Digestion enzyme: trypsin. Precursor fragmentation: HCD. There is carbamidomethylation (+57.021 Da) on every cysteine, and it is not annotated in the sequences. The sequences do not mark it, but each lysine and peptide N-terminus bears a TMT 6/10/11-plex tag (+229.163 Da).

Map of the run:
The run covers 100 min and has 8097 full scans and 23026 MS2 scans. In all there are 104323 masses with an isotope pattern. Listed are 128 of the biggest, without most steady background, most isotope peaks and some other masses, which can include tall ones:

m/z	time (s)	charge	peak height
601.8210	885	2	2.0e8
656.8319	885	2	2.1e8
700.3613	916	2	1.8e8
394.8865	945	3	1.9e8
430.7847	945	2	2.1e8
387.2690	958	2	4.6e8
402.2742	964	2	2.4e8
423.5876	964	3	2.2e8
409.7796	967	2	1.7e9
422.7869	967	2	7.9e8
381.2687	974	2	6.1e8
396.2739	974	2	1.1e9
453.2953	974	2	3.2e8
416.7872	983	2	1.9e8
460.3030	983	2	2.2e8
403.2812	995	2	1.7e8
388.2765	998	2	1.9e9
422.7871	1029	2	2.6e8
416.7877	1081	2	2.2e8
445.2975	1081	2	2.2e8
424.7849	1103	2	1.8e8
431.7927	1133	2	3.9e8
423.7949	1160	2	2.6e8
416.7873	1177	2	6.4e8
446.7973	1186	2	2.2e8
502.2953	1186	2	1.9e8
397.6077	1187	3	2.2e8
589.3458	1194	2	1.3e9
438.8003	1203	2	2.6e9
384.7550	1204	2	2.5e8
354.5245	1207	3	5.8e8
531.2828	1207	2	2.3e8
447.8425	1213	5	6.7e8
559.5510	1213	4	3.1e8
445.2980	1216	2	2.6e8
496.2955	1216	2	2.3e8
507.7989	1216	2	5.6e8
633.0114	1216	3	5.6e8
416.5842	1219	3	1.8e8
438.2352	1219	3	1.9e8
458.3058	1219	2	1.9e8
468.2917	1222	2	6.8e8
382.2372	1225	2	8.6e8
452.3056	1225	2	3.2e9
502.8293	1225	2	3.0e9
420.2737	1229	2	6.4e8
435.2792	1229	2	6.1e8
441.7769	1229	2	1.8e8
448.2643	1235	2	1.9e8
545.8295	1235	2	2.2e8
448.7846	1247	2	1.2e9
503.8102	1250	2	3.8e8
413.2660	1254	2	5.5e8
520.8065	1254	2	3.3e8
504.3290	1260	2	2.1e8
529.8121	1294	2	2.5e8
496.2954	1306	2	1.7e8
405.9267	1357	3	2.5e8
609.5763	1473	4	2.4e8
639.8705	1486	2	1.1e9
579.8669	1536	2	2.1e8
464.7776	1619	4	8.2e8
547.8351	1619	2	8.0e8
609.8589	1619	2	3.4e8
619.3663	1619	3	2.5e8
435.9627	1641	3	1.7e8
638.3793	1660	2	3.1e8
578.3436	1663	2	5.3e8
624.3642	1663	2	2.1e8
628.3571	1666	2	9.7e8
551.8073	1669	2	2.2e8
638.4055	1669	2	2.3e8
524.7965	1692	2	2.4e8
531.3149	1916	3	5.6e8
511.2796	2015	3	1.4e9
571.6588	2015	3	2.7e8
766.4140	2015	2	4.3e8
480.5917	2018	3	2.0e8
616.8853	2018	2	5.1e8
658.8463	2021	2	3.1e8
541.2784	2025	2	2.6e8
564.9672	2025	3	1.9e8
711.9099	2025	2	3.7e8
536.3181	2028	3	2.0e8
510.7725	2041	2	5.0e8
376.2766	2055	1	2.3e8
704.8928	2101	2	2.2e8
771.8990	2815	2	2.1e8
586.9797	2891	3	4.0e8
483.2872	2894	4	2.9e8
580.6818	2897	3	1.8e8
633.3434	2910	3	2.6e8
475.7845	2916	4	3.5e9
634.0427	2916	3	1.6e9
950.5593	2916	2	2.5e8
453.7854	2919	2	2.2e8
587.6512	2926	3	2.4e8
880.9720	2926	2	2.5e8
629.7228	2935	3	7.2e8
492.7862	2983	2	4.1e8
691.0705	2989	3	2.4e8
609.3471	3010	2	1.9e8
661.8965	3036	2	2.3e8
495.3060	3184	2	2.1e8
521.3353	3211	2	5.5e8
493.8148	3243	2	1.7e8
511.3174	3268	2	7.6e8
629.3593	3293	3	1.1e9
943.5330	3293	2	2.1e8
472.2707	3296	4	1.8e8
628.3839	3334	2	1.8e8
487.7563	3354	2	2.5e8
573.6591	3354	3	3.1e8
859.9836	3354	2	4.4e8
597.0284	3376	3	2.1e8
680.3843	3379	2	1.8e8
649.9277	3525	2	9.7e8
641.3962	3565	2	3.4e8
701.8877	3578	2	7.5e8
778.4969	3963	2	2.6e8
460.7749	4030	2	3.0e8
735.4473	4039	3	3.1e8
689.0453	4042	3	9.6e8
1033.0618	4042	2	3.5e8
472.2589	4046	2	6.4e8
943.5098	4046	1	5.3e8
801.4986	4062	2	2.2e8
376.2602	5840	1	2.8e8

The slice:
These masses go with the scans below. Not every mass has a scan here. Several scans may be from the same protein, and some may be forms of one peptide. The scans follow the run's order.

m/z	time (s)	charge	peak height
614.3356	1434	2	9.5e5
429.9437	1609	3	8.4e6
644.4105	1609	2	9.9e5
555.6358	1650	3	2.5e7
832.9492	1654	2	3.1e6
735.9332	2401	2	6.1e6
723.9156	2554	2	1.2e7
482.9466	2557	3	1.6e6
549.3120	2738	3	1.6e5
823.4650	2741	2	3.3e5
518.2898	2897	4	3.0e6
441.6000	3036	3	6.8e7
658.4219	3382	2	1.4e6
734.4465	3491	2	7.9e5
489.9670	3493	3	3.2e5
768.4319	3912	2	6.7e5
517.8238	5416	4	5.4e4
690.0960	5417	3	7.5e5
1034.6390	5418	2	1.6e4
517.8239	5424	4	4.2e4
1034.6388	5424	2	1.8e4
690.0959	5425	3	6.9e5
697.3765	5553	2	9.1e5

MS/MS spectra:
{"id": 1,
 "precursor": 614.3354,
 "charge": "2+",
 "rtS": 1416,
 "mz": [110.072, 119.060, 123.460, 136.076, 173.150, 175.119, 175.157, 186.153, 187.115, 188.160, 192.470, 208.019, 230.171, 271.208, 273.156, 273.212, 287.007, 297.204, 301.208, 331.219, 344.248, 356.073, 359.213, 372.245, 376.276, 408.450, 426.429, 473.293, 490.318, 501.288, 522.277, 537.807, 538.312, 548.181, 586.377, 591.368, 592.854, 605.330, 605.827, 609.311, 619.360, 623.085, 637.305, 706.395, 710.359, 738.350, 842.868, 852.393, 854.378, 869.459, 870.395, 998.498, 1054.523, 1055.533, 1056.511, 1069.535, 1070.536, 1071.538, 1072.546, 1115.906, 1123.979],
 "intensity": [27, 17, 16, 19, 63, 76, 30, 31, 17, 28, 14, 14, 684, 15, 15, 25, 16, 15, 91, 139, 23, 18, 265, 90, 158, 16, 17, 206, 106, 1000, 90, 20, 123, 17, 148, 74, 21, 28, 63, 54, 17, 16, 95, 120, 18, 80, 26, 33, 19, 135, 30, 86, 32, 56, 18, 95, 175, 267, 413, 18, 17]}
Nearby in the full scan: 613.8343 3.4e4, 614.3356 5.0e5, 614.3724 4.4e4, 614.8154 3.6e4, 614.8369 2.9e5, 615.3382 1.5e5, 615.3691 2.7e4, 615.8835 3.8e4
Interpreted peaks:
* 376.276 = y1 +K
* 619.360 = y4 +GGE
* 706.395 = y5 +S
* 869.459 = y6 +Y
* 359.213 = b1 +E
* 522.277 = b2 +Y
* 609.311 = b3 +S
* 852.393 = b6 +GGE
* 331.219 = a1
* 605.330 = precursor-H2O(2+)
* 605.827 = precursor-NH3(2+)
* 136.076 = Y immonium
* 230.171 = intact tag
Ranking:
1) EYSGGEK, probability 0.30

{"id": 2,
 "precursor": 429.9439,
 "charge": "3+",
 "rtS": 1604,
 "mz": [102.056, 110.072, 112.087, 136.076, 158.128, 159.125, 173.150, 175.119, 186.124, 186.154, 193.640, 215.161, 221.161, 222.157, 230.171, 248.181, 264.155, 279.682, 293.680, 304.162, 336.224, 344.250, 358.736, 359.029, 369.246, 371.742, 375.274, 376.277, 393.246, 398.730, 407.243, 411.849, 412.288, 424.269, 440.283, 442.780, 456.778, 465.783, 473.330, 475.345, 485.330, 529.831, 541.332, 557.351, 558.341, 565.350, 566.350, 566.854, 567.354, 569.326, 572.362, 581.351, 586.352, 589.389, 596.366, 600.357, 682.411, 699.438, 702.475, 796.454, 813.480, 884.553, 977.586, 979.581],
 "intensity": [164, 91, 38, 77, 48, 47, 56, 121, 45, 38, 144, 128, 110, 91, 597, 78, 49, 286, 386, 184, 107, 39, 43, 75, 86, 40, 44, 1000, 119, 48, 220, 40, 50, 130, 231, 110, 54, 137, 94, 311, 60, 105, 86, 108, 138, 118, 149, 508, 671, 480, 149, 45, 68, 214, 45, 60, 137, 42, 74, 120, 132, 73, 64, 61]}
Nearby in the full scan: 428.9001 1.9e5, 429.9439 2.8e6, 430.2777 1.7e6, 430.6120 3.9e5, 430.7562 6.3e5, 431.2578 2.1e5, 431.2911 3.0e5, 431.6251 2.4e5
Interpreted peaks:
* 376.277 = y1 +K
* 475.345 = y2 +V
* 589.389 = y3 +N
* 702.475 = y4 +L
* 193.640 = b1(2+) +R
* 586.352 = b3 +AE
* 293.680 = b3(2+)
* 699.438 = b4 +L
* 813.480 = b5 +N
* 407.243 = b5(2+)
* 456.778 = b6(2+) +V
* 572.362 = y3-NH3
* 440.283 = b2-NH3
* 569.326 = b3-NH3
* 682.411 = b4-NH3
* 796.454 = b5-NH3
* 398.730 = b5-NH3(2+)
* 424.269 = precursor-NH3(3+)
* 102.056 = E immonium
* 112.087 = R-NH3 immonium
* 230.171 = intact tag
Ranking:
1) RAELNVK, probability 0.99

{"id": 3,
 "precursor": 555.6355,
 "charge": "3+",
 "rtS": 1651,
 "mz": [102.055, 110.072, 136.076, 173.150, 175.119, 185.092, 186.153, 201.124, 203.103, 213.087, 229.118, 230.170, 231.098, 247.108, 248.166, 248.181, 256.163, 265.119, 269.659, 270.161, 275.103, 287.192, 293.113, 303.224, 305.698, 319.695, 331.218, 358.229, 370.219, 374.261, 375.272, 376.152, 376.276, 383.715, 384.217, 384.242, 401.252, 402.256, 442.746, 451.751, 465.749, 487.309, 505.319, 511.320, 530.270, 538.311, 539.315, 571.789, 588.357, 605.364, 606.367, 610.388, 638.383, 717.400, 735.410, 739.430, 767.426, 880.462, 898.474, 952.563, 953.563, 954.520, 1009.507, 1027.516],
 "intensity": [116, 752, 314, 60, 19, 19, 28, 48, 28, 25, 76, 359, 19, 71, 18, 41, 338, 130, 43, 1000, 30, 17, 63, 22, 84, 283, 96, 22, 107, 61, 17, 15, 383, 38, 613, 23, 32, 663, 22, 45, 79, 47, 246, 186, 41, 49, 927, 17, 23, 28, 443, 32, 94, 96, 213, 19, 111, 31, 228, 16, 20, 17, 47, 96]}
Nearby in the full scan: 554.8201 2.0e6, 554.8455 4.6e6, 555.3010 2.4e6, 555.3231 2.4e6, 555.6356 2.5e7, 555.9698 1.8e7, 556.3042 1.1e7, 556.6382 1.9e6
Interpreted peaks:
* 376.276 = y1 +K
* 505.319 = y2 +E
* 606.367 = y3 +T
* 735.410 = y4 +E
* 898.474 = y5 +Y
* 1027.516 = y6 +E
* 331.218 = b1 +T
* 402.256 = b2 +A
* 539.315 = b3 +H
* 270.161 = b3(2+)
* 638.383 = b4 +V
* 319.695 = b4(2+)
* 767.426 = b5 +E
* 384.217 = b5(2+)
* 465.749 = b6(2+) +Y
* 530.270 = b7(2+) +E
* 487.309 = y2-H2O
* 588.357 = y3-H2O
* 717.400 = y4-H2O
* 880.462 = y5-H2O
* 1009.507 = y6-H2O
* 384.242 = b2-H2O
* 571.789 = b8-H2O(2+)
* 303.224 = a1
* 374.261 = a2
* 511.320 = a3
* 610.388 = a4
* 739.430 = a5
* 201.124 = VE-CO internal
* 203.103 = ET-CO internal
* 213.087 = ET-H2O internal
* 229.118 = VE internal
* 231.098 = ET internal
* 265.119 = EY-CO internal
* 275.103 = EY-H2O internal
* 293.113 = EY internal
* 102.055 = E immonium
* 110.072 = H immonium
* 136.076 = Y immonium
* 230.170 = intact tag
Ranking:
1) TAHVEYETEK, probability 0.99

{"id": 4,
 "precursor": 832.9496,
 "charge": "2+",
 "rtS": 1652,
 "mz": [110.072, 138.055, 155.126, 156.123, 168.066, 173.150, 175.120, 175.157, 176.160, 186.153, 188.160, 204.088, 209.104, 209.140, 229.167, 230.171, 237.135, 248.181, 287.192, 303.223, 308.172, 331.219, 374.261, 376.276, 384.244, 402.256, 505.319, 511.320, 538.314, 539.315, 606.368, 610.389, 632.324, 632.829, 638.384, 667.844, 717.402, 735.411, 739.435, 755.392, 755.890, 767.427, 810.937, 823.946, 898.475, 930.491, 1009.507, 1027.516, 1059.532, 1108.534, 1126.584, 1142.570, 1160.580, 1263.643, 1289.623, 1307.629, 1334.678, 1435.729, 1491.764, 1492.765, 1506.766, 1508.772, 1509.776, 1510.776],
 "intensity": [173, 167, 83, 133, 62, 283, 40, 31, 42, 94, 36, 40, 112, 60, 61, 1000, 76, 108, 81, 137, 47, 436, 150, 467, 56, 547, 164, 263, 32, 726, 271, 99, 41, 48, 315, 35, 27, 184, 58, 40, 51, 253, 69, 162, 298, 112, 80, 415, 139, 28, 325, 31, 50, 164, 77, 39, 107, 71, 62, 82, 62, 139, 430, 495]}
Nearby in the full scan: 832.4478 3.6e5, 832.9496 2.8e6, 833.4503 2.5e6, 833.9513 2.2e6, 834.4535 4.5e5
The same neutral mass as scan 3, at another charge and at about the same time. Shared peaks include scan 3's b4, b5, y1, y2, y3, y4, y5 and y6.
Interpreted peaks:
* 376.276 = y1 +K
* 505.319 = y2 +E
* 606.368 = y3 +T
* 735.411 = y4 +E
* 898.475 = y5 +Y
* 1027.516 = y6 +E
* 1126.584 = y7 +V
* 1263.643 = y8 +H
* 632.324 = y8(2+)
* 1334.678 = y9 +A
* 667.844 = y9(2+)
* 331.219 = b1 +T
* 402.256 = b2 +A
* 539.315 = b3 +H
* 638.384 = b4 +V
* 767.427 = b5 +E
* 930.491 = b6 +Y
* 1059.532 = b7 +E
* 1160.580 = b8 +T
* 1289.623 = b9 +E
* 717.402 = y4-H2O
* 1009.507 = y6-H2O
* 384.244 = b2-H2O
* 1142.570 = b8-H2O
* 303.223 = a1
* 374.261 = a2
* 511.320 = a3
* 610.389 = a4
* 739.435 = a5
* 823.946 = precursor-H2O(2+)
* 209.104 = AH internal
* 209.140 = HV-CO internal
* 237.135 = HV internal
* 308.172 = AHV internal
* 110.072 = H immonium
* 230.171 = intact tag
* 632.829 = y8(2+) isotope
Ranking:
1) TAHVEYETEK, probability 0.99

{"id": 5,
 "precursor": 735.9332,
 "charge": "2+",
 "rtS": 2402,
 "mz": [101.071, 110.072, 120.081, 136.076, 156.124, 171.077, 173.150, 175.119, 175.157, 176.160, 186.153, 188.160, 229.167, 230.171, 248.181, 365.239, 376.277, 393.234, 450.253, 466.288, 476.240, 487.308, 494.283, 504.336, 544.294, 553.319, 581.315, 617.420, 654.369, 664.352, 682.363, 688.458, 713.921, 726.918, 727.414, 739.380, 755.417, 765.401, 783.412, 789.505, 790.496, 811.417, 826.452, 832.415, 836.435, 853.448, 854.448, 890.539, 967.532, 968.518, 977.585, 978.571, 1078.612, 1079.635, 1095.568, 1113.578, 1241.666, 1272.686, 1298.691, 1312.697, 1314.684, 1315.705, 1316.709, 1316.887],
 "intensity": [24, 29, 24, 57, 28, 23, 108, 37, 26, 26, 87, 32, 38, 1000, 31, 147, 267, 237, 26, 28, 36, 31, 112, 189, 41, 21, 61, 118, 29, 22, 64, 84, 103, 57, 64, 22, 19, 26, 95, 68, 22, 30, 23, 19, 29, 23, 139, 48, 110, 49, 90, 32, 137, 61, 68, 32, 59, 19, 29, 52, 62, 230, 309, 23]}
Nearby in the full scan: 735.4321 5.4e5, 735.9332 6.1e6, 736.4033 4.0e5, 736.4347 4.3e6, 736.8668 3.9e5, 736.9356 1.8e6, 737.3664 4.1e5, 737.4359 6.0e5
Interpreted peaks:
* 376.277 = y1 +K
* 504.336 = y2 +Q
* 617.420 = y3 +L
* 688.458 = y4 +A
* 789.505 = y5 +T
* 977.585 = y7 +ST
* 393.234 = b1 +Y
* 494.283 = b2 +T
* 581.315 = b3 +S
* 682.363 = b4 +T
* 783.412 = b5 +T
* 854.448 = b6 +A
* 967.532 = b7 +L
* 487.308 = y2-NH3
* 664.352 = b4-H2O
* 765.401 = b5-H2O
* 836.435 = b6-H2O
* 365.239 = a1
* 466.288 = a2
* 553.319 = a3
* 654.369 = a4
* 755.417 = a5
* 826.452 = a6
* 727.414 = precursor-NH3(2+)
* 101.071 = Q immonium
* 136.076 = Y immonium
* 230.171 = intact tag
Ranking:
1) YTSTTALQK, probability 0.99

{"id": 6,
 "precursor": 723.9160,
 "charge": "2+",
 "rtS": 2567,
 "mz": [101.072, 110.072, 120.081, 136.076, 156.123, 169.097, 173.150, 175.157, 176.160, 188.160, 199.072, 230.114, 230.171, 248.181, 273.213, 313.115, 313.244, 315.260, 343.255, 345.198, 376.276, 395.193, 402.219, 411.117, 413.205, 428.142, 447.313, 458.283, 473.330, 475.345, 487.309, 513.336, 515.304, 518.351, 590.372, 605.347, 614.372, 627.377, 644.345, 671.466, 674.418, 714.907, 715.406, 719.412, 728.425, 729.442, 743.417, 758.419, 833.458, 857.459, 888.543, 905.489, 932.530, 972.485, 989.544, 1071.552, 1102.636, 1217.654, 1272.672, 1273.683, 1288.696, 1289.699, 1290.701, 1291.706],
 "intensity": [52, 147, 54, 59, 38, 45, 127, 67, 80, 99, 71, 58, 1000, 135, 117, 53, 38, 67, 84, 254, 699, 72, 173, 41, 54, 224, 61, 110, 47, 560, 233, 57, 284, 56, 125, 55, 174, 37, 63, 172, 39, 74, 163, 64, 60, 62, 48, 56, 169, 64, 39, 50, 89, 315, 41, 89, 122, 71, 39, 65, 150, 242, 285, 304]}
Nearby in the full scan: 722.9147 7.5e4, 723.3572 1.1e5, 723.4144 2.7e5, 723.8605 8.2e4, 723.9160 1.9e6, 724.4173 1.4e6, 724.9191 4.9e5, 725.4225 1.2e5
Interpreted peaks:
* 376.276 = y1 +K
* 605.347 = y3 +ND
* 932.530 = y6 +EVV
* 989.544 = y7 +G
* 343.255 = b1 +I
* 458.283 = b2 +D
* 515.304 = b3 +G
* 644.345 = b4 +E
* 743.417 = b5 +V
* 1071.552 = b8 +VND
* 315.260 = a1
* 487.309 = a3
* 714.907 = precursor-H2O(2+)
* 715.406 = precursor-NH3(2+)
* 230.171 = intact tag
Ranking:
1) IDGEVVNDK, probability 0.99

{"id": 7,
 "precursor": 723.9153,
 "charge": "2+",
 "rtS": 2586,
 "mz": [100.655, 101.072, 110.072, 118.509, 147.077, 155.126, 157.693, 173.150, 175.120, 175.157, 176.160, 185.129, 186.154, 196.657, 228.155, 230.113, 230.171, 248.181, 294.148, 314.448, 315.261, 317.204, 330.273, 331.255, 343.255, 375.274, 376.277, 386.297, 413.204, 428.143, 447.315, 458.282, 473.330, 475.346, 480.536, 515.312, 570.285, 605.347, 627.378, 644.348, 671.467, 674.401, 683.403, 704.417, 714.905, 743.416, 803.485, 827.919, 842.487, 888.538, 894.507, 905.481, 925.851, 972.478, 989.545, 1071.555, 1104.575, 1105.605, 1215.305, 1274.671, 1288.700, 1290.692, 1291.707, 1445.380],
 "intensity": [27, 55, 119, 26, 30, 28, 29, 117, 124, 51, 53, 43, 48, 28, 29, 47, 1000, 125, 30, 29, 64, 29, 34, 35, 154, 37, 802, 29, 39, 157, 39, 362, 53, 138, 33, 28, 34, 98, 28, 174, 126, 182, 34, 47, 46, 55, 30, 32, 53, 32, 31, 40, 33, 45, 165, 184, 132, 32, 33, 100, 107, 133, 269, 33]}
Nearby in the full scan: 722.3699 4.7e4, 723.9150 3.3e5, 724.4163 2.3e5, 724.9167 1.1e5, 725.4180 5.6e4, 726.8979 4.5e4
The same precursor as scan 6 and at about the same time. Shared peaks include that scan's b1, b2, b4, b5, b8, y1, y3 and y7.
Interpreted peaks:
* 376.277 = y1 +K
* 605.347 = y3 +ND
* 704.417 = y4 +V
* 803.485 = y5 +V
* 989.545 = y7 +GE
* 1104.575 = y8 +D
* 343.255 = b1 +I
* 458.282 = b2 +D
* 644.348 = b4 +GE
* 743.416 = b5 +V
* 842.487 = b6 +V
* 1071.555 = b8 +ND
* 315.261 = a1
* 714.905 = precursor-H2O(2+)
* 230.171 = intact tag
Ranking:
1) IDGEVVNDK, probability 0.99

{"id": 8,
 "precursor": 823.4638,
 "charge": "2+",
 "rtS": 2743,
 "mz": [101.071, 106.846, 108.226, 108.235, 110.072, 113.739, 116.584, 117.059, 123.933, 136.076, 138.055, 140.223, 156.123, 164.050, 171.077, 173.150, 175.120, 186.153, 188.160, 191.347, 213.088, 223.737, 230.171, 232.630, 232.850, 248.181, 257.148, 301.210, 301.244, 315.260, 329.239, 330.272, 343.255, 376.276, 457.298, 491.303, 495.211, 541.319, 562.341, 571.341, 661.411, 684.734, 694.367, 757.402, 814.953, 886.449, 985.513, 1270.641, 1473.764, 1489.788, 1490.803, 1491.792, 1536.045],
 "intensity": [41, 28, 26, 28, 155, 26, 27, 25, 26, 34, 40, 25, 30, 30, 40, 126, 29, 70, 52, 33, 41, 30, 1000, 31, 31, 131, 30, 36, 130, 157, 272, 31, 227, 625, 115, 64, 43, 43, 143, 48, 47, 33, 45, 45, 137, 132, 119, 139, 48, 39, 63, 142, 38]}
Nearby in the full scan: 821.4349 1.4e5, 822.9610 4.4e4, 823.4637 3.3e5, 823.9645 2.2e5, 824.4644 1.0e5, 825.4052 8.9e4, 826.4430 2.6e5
Interpreted peaks:
* 376.276 = y1 +K
* 491.303 = y2 +D
* 562.341 = y3 +A
* 661.411 = y4 +V
* 343.255 = b1 +L
* 457.298 = b2 +N
* 571.341 = b3 +N
* 757.402 = b5 +GE
* 886.449 = b6 +E
* 985.513 = b7 +V
* 1270.641 = b10 +VAD
* 315.260 = a1
* 814.953 = precursor-NH3(2+)
* 230.171 = intact tag
Ranking:
1) LNNGEEVVADK, probability 0.99

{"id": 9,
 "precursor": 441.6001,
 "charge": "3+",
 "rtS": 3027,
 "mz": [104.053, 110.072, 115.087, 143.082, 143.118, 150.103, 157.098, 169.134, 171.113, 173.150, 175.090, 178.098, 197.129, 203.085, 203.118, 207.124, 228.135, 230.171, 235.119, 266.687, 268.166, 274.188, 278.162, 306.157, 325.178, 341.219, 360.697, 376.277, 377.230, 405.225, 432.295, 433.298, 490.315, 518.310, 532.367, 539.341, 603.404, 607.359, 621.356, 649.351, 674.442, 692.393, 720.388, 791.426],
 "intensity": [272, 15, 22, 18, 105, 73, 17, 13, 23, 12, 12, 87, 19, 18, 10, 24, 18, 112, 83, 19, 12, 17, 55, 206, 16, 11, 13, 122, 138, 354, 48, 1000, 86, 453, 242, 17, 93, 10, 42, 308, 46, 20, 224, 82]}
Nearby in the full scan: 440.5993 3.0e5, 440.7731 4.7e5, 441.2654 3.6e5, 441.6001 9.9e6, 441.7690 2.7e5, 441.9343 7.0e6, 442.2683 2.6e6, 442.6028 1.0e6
Interpreted peaks: -
Ranking: no peptide assigned

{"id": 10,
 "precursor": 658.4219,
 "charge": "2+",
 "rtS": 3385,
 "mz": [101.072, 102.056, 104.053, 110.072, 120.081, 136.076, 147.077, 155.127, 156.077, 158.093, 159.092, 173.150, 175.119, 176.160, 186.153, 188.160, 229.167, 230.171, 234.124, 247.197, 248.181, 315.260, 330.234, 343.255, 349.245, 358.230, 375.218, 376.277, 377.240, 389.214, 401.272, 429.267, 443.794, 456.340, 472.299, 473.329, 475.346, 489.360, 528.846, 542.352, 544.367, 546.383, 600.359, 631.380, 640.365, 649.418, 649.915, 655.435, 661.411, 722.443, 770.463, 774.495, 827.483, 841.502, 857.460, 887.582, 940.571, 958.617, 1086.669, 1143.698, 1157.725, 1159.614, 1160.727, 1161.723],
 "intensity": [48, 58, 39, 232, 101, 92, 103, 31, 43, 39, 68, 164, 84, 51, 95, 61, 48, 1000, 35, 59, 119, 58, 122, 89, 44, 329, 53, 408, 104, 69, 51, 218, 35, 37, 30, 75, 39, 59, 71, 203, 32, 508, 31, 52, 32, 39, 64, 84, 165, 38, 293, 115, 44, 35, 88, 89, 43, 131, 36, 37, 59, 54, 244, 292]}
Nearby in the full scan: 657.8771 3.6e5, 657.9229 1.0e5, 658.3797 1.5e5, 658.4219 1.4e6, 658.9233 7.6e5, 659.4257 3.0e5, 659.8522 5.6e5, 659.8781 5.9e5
Interpreted peaks:
* 376.277 = y1 +K
* 489.360 = y2 +L
* 546.383 = y3 +G
* 661.411 = y4 +D
* 774.495 = y5 +I
* 887.582 = y6 +L
* 958.617 = y7 +A
* 358.230 = b1 +Q
* 429.267 = b2 +A
* 542.352 = b3 +L
* 655.435 = b4 +I
* 770.463 = b5 +D
* 827.483 = b6 +G
* 940.571 = b7 +L
* 330.234 = a1
* 401.272 = a2
* 649.418 = precursor-H2O(2+)
* 649.915 = precursor-NH3(2+)
* 101.072 = Q immonium
* 230.171 = intact tag
Ranking:
1) QALIDGLK, probability 0.99

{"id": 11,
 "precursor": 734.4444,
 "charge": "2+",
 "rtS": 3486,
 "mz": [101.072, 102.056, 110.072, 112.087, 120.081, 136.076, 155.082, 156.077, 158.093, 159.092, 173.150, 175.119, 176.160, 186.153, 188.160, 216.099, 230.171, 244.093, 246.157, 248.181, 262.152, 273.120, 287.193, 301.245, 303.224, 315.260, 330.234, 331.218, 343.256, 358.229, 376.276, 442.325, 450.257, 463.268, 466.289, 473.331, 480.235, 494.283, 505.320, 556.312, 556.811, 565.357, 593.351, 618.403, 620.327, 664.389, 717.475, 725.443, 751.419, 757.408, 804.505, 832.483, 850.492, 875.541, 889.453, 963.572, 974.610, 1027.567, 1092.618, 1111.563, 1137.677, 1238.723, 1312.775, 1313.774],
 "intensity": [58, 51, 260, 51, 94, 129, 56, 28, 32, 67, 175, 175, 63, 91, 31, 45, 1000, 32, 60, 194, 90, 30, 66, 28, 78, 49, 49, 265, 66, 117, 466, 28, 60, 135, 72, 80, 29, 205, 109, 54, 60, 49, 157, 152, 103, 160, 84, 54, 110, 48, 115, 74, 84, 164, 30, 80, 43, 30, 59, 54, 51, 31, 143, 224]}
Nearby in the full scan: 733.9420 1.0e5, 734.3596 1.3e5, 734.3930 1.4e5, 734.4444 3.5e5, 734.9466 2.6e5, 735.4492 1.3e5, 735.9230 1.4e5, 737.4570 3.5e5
Interpreted peaks:
* 376.276 = y1 +K
* 505.320 = y2 +E
* 618.403 = y3 +L
* 717.475 = y4 +V
* 804.505 = y5 +S
* 875.541 = y6 +A
* 974.610 = y7 +V
* 1137.677 = y8 +Y
* 331.218 = b1 +T
* 494.283 = b2 +Y
* 593.351 = b3 +V
* 664.389 = b4 +A
* 751.419 = b5 +S
* 850.492 = b6 +V
* 963.572 = b7 +L
* 1092.618 = b8 +E
* 832.483 = b6-H2O
* 303.224 = a1
* 466.289 = a2
* 565.357 = a3
* 725.443 = precursor-H2O(2+)
* 102.056 = E immonium
* 136.076 = Y immonium
* 230.171 = intact tag
Ranking:
1) TYVASVLEK, probability 0.99

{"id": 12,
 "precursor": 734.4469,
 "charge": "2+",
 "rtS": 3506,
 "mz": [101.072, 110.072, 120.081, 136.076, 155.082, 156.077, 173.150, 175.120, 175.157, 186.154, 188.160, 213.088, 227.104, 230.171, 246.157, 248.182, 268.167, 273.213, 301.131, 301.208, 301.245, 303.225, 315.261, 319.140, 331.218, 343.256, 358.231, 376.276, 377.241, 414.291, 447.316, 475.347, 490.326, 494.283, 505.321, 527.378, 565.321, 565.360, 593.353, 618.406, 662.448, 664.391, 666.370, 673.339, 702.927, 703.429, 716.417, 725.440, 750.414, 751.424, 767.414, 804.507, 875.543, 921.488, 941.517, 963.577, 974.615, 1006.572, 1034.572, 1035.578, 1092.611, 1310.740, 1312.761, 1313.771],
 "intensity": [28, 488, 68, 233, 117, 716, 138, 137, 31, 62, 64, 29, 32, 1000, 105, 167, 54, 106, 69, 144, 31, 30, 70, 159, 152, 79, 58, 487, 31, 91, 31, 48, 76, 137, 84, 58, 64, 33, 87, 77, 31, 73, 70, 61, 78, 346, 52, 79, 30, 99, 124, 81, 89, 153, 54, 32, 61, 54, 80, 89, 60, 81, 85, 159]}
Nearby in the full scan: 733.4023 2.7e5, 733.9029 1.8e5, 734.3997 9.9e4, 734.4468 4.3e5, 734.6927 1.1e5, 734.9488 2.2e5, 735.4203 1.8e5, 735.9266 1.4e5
The same precursor as scan 11 and at about the same time. The peaks in common include that scan's b7, b8, y1, y2, y3, y5, y6 and y7.
Interpreted peaks:
* 376.276 = y1 +K
* 505.321 = y2 +E
* 618.406 = y3 +L
* 804.507 = y5 +SV
* 875.543 = y6 +A
* 974.615 = y7 +V
* 331.218 = b1 +T
* 494.283 = b2 +Y
* 593.353 = b3 +V
* 664.391 = b4 +A
* 751.424 = b5 +S
* 963.577 = b7 +VL
* 1092.611 = b8 +E
* 303.225 = a1
* 565.360 = a3
* 725.440 = precursor-H2O(2+)
* 136.076 = Y immonium
* 230.171 = intact tag
Ranking:
1) TYVASVLEK, probability 0.99

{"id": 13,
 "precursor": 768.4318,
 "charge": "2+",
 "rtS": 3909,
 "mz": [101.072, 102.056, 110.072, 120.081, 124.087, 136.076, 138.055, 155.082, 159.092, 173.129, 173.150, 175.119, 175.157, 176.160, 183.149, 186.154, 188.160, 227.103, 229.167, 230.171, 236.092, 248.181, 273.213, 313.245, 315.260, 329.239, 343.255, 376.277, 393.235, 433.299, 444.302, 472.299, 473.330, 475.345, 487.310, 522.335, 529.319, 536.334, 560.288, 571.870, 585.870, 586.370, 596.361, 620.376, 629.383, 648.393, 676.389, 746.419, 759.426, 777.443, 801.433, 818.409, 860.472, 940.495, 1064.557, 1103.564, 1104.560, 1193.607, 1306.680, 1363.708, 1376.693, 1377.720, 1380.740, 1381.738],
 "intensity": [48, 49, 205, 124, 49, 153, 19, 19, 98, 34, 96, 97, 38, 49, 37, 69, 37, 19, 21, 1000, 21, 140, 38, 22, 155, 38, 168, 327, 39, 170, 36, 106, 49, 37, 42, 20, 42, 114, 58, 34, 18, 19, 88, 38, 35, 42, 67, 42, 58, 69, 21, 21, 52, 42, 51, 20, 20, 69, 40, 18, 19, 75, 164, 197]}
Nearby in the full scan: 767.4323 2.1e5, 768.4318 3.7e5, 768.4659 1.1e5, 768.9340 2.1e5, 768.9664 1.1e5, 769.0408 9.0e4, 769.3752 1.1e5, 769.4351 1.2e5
Interpreted peaks:
* 376.277 = y1 +K
* 433.299 = y2 +G
* 596.361 = y3 +Y
* 759.426 = y4 +Y
* 860.472 = y5 +T
* 1064.557 = y7 +GF
* 1193.607 = y8 +E
* 343.255 = b1 +I
* 472.299 = b2 +E
* 529.319 = b3 +G
* 676.389 = b4 +F
* 777.443 = b5 +T
* 940.495 = b6 +Y
* 1103.564 = b7 +Y
* 315.260 = a1
* 444.302 = a2
* 648.393 = a4
* 102.056 = E immonium
* 120.081 = F immonium
* 136.076 = Y immonium
* 230.171 = intact tag
* 1104.560 = b7 isotope
Ranking:
1) IEGFTYYGK, probability 0.99

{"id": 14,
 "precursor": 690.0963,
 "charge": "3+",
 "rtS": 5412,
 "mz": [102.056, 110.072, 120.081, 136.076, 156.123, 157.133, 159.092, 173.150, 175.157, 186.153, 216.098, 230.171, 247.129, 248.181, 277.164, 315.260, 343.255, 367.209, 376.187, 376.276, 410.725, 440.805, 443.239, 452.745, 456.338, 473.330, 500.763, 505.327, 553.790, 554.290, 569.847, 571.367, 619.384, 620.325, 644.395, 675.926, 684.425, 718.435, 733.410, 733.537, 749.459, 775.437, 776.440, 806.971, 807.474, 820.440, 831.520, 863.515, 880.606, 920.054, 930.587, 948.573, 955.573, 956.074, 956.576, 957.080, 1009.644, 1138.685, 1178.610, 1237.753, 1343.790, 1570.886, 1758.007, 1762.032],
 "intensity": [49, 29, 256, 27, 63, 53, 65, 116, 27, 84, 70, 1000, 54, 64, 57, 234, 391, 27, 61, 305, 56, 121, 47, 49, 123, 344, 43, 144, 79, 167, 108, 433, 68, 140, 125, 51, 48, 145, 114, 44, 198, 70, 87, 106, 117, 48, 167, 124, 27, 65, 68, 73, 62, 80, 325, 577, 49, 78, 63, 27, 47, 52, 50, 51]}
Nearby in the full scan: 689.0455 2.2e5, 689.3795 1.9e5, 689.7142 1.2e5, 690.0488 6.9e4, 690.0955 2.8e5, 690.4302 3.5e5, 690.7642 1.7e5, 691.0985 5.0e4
Interpreted peaks:
* 376.276 = y1 +K
* 733.537 = y2 +K
* 880.606 = y3 +F
* 440.805 = y3(2+)
* 1009.644 = y4 +E
* 505.327 = y4(2+)
* 1138.685 = y5 +E
* 569.847 = y5(2+)
* 1237.753 = y6 +V
* 619.384 = y6(2+)
* 675.926 = y7(2+) +L
* 749.459 = y8(2+) +F
* 806.971 = y9(2+) +D
* 863.515 = y10(2+) +I
* 343.255 = b1 +I
* 456.338 = b2 +I
* 571.367 = b3 +D
* 718.435 = b4 +F
* 831.520 = b5 +L
* 930.587 = b6 +V
* 315.260 = a1
* 684.425 = precursor-NH3(3+)
* 376.187 = IDF internal
* 102.056 = E immonium
* 120.081 = F immonium
* 230.171 = intact tag
* 807.474 = y9(2+) isotope
Ranking:
1) IIDFLVEEFKK, probability 0.99
Probably mixed in: AFGDLSTNAAIMGNPK [z=3] - y2 473.330, b4 620.325, y4 644.395, b5 733.410, y5 775.437, b6 820.440

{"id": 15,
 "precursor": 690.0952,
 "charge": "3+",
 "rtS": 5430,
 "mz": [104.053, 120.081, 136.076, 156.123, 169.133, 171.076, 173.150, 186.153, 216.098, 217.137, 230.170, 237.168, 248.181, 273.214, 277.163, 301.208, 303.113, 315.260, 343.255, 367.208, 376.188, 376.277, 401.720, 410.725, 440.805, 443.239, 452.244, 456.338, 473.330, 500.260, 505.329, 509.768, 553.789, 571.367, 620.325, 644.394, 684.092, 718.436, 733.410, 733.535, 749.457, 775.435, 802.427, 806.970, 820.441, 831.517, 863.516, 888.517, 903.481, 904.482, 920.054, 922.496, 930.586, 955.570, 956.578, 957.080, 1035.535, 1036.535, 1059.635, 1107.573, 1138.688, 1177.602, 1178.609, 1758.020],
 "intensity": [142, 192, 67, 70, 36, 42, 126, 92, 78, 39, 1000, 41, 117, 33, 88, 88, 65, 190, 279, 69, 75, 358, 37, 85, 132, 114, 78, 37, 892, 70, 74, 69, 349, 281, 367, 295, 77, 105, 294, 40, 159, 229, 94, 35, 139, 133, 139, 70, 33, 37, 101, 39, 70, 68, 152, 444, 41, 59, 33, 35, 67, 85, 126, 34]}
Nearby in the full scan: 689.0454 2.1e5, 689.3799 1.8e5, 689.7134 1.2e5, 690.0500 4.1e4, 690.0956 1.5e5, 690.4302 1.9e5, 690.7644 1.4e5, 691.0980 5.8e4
Same precursor as scan 14 and at about the same time. Recurring here: scan 14's y1, y2, y3(2+), y4(2+), y5, y8(2+), y9(2+) and y10(2+).
Interpreted peaks:
* 376.277 = y1 +K
* 733.535 = y2 +K
* 440.805 = y3(2+) +F
* 505.329 = y4(2+) +E
* 1138.688 = y5 +E
* 749.457 = y8(2+) +FLV
* 806.970 = y9(2+) +D
* 863.516 = y10(2+) +I
* 343.255 = b1 +I
* 456.338 = b2 +I
* 571.367 = b3 +D
* 718.436 = b4 +F
* 831.517 = b5 +L
* 930.586 = b6 +V
* 1059.635 = b7 +E
* 315.260 = a1
* 684.092 = precursor-H2O(3+)
* 376.188 = IDF internal
* 120.081 = F immonium
* 230.170 = intact tag
Ranking:
1) IIDFLVEEFKK, probability 0.99
Probably mixed in: AFGDLSTNAAIMGNPK [z=3] - y2 473.330, b4 620.325, y4 644.394, b5 733.410, y5 775.435, b6 820.441, y6 888.517, b8 1035.535, b10 1177.602

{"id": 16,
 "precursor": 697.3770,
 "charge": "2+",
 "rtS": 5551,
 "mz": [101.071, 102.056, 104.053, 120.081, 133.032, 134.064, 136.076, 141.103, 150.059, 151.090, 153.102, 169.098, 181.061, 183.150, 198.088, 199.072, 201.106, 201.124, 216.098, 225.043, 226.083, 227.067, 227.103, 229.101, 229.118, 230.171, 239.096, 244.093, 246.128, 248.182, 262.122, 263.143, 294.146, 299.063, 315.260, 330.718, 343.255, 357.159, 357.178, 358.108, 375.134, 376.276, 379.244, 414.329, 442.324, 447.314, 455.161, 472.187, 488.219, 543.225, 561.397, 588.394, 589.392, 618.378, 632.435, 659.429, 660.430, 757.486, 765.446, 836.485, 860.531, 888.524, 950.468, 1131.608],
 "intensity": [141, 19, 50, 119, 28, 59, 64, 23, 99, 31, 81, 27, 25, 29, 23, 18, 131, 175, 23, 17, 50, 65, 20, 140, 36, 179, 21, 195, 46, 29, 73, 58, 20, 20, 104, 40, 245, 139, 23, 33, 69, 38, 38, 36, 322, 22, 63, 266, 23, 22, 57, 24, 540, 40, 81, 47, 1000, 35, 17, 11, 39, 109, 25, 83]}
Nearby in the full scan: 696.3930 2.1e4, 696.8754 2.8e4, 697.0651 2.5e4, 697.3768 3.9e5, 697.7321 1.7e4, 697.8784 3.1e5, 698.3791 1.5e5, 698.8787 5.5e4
Interpreted peaks:
* 150.059 = y1 +M
* 263.143 = y2 +L
* 343.255 = b1 +I
* 442.324 = b2 +V
* 589.392 = b3 +F
* 660.430 = b4 +A
* 757.486 = b5 +P
* 888.524 = b6 +M
* 1131.608 = b8 +QD
* 488.219 = y4-H2O
* 315.260 = a1
* 414.329 = a2
* 561.397 = a3
* 632.435 = a4
* 860.531 = a6
* 141.103 = AP-CO internal
* 169.098 = AP internal
* 201.106 = PM-CO internal
* 201.124 = DL-CO internal
* 216.098 = QD-CO internal
* 229.101 = PM internal
* 229.118 = DL internal
* 244.093 = QD internal
* 357.159 = PMQ internal
* 357.178 = QDL internal
* 375.134 = MQD internal
* 472.187 = PMQD internal
* 101.071 = Q immonium
* 104.053 = M immonium
* 120.081 = F immonium
* 230.171 = intact tag
Ranking:
1) IVFAPMQDLM, probability 0.99

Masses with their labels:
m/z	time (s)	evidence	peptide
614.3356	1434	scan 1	EYSGGEK (only a guess)
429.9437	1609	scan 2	RAELNVK
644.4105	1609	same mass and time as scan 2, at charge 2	RAELNVK
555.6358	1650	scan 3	TAHVEYETEK
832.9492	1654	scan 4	TAHVEYETEK
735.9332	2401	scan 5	YTSTTALQK
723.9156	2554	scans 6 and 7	IDGEVVNDK
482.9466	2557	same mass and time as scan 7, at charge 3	IDGEVVNDK
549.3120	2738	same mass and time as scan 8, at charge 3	LNNGEEVVADK
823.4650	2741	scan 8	LNNGEEVVADK
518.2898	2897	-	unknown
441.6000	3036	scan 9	unknown
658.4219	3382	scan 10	QALIDGLK
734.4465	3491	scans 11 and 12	TYVASVLEK
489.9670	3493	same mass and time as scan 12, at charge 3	TYVASVLEK
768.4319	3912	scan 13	IEGFTYYGK
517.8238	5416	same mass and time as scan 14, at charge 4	IIDFLVEEFKK
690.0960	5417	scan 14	IIDFLVEEFKK
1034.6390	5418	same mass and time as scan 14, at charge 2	IIDFLVEEFKK
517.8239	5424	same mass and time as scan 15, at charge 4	IIDFLVEEFKK
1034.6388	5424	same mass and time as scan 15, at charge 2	IIDFLVEEFKK
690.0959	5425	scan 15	IIDFLVEEFKK
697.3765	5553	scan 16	IVFAPMQDLM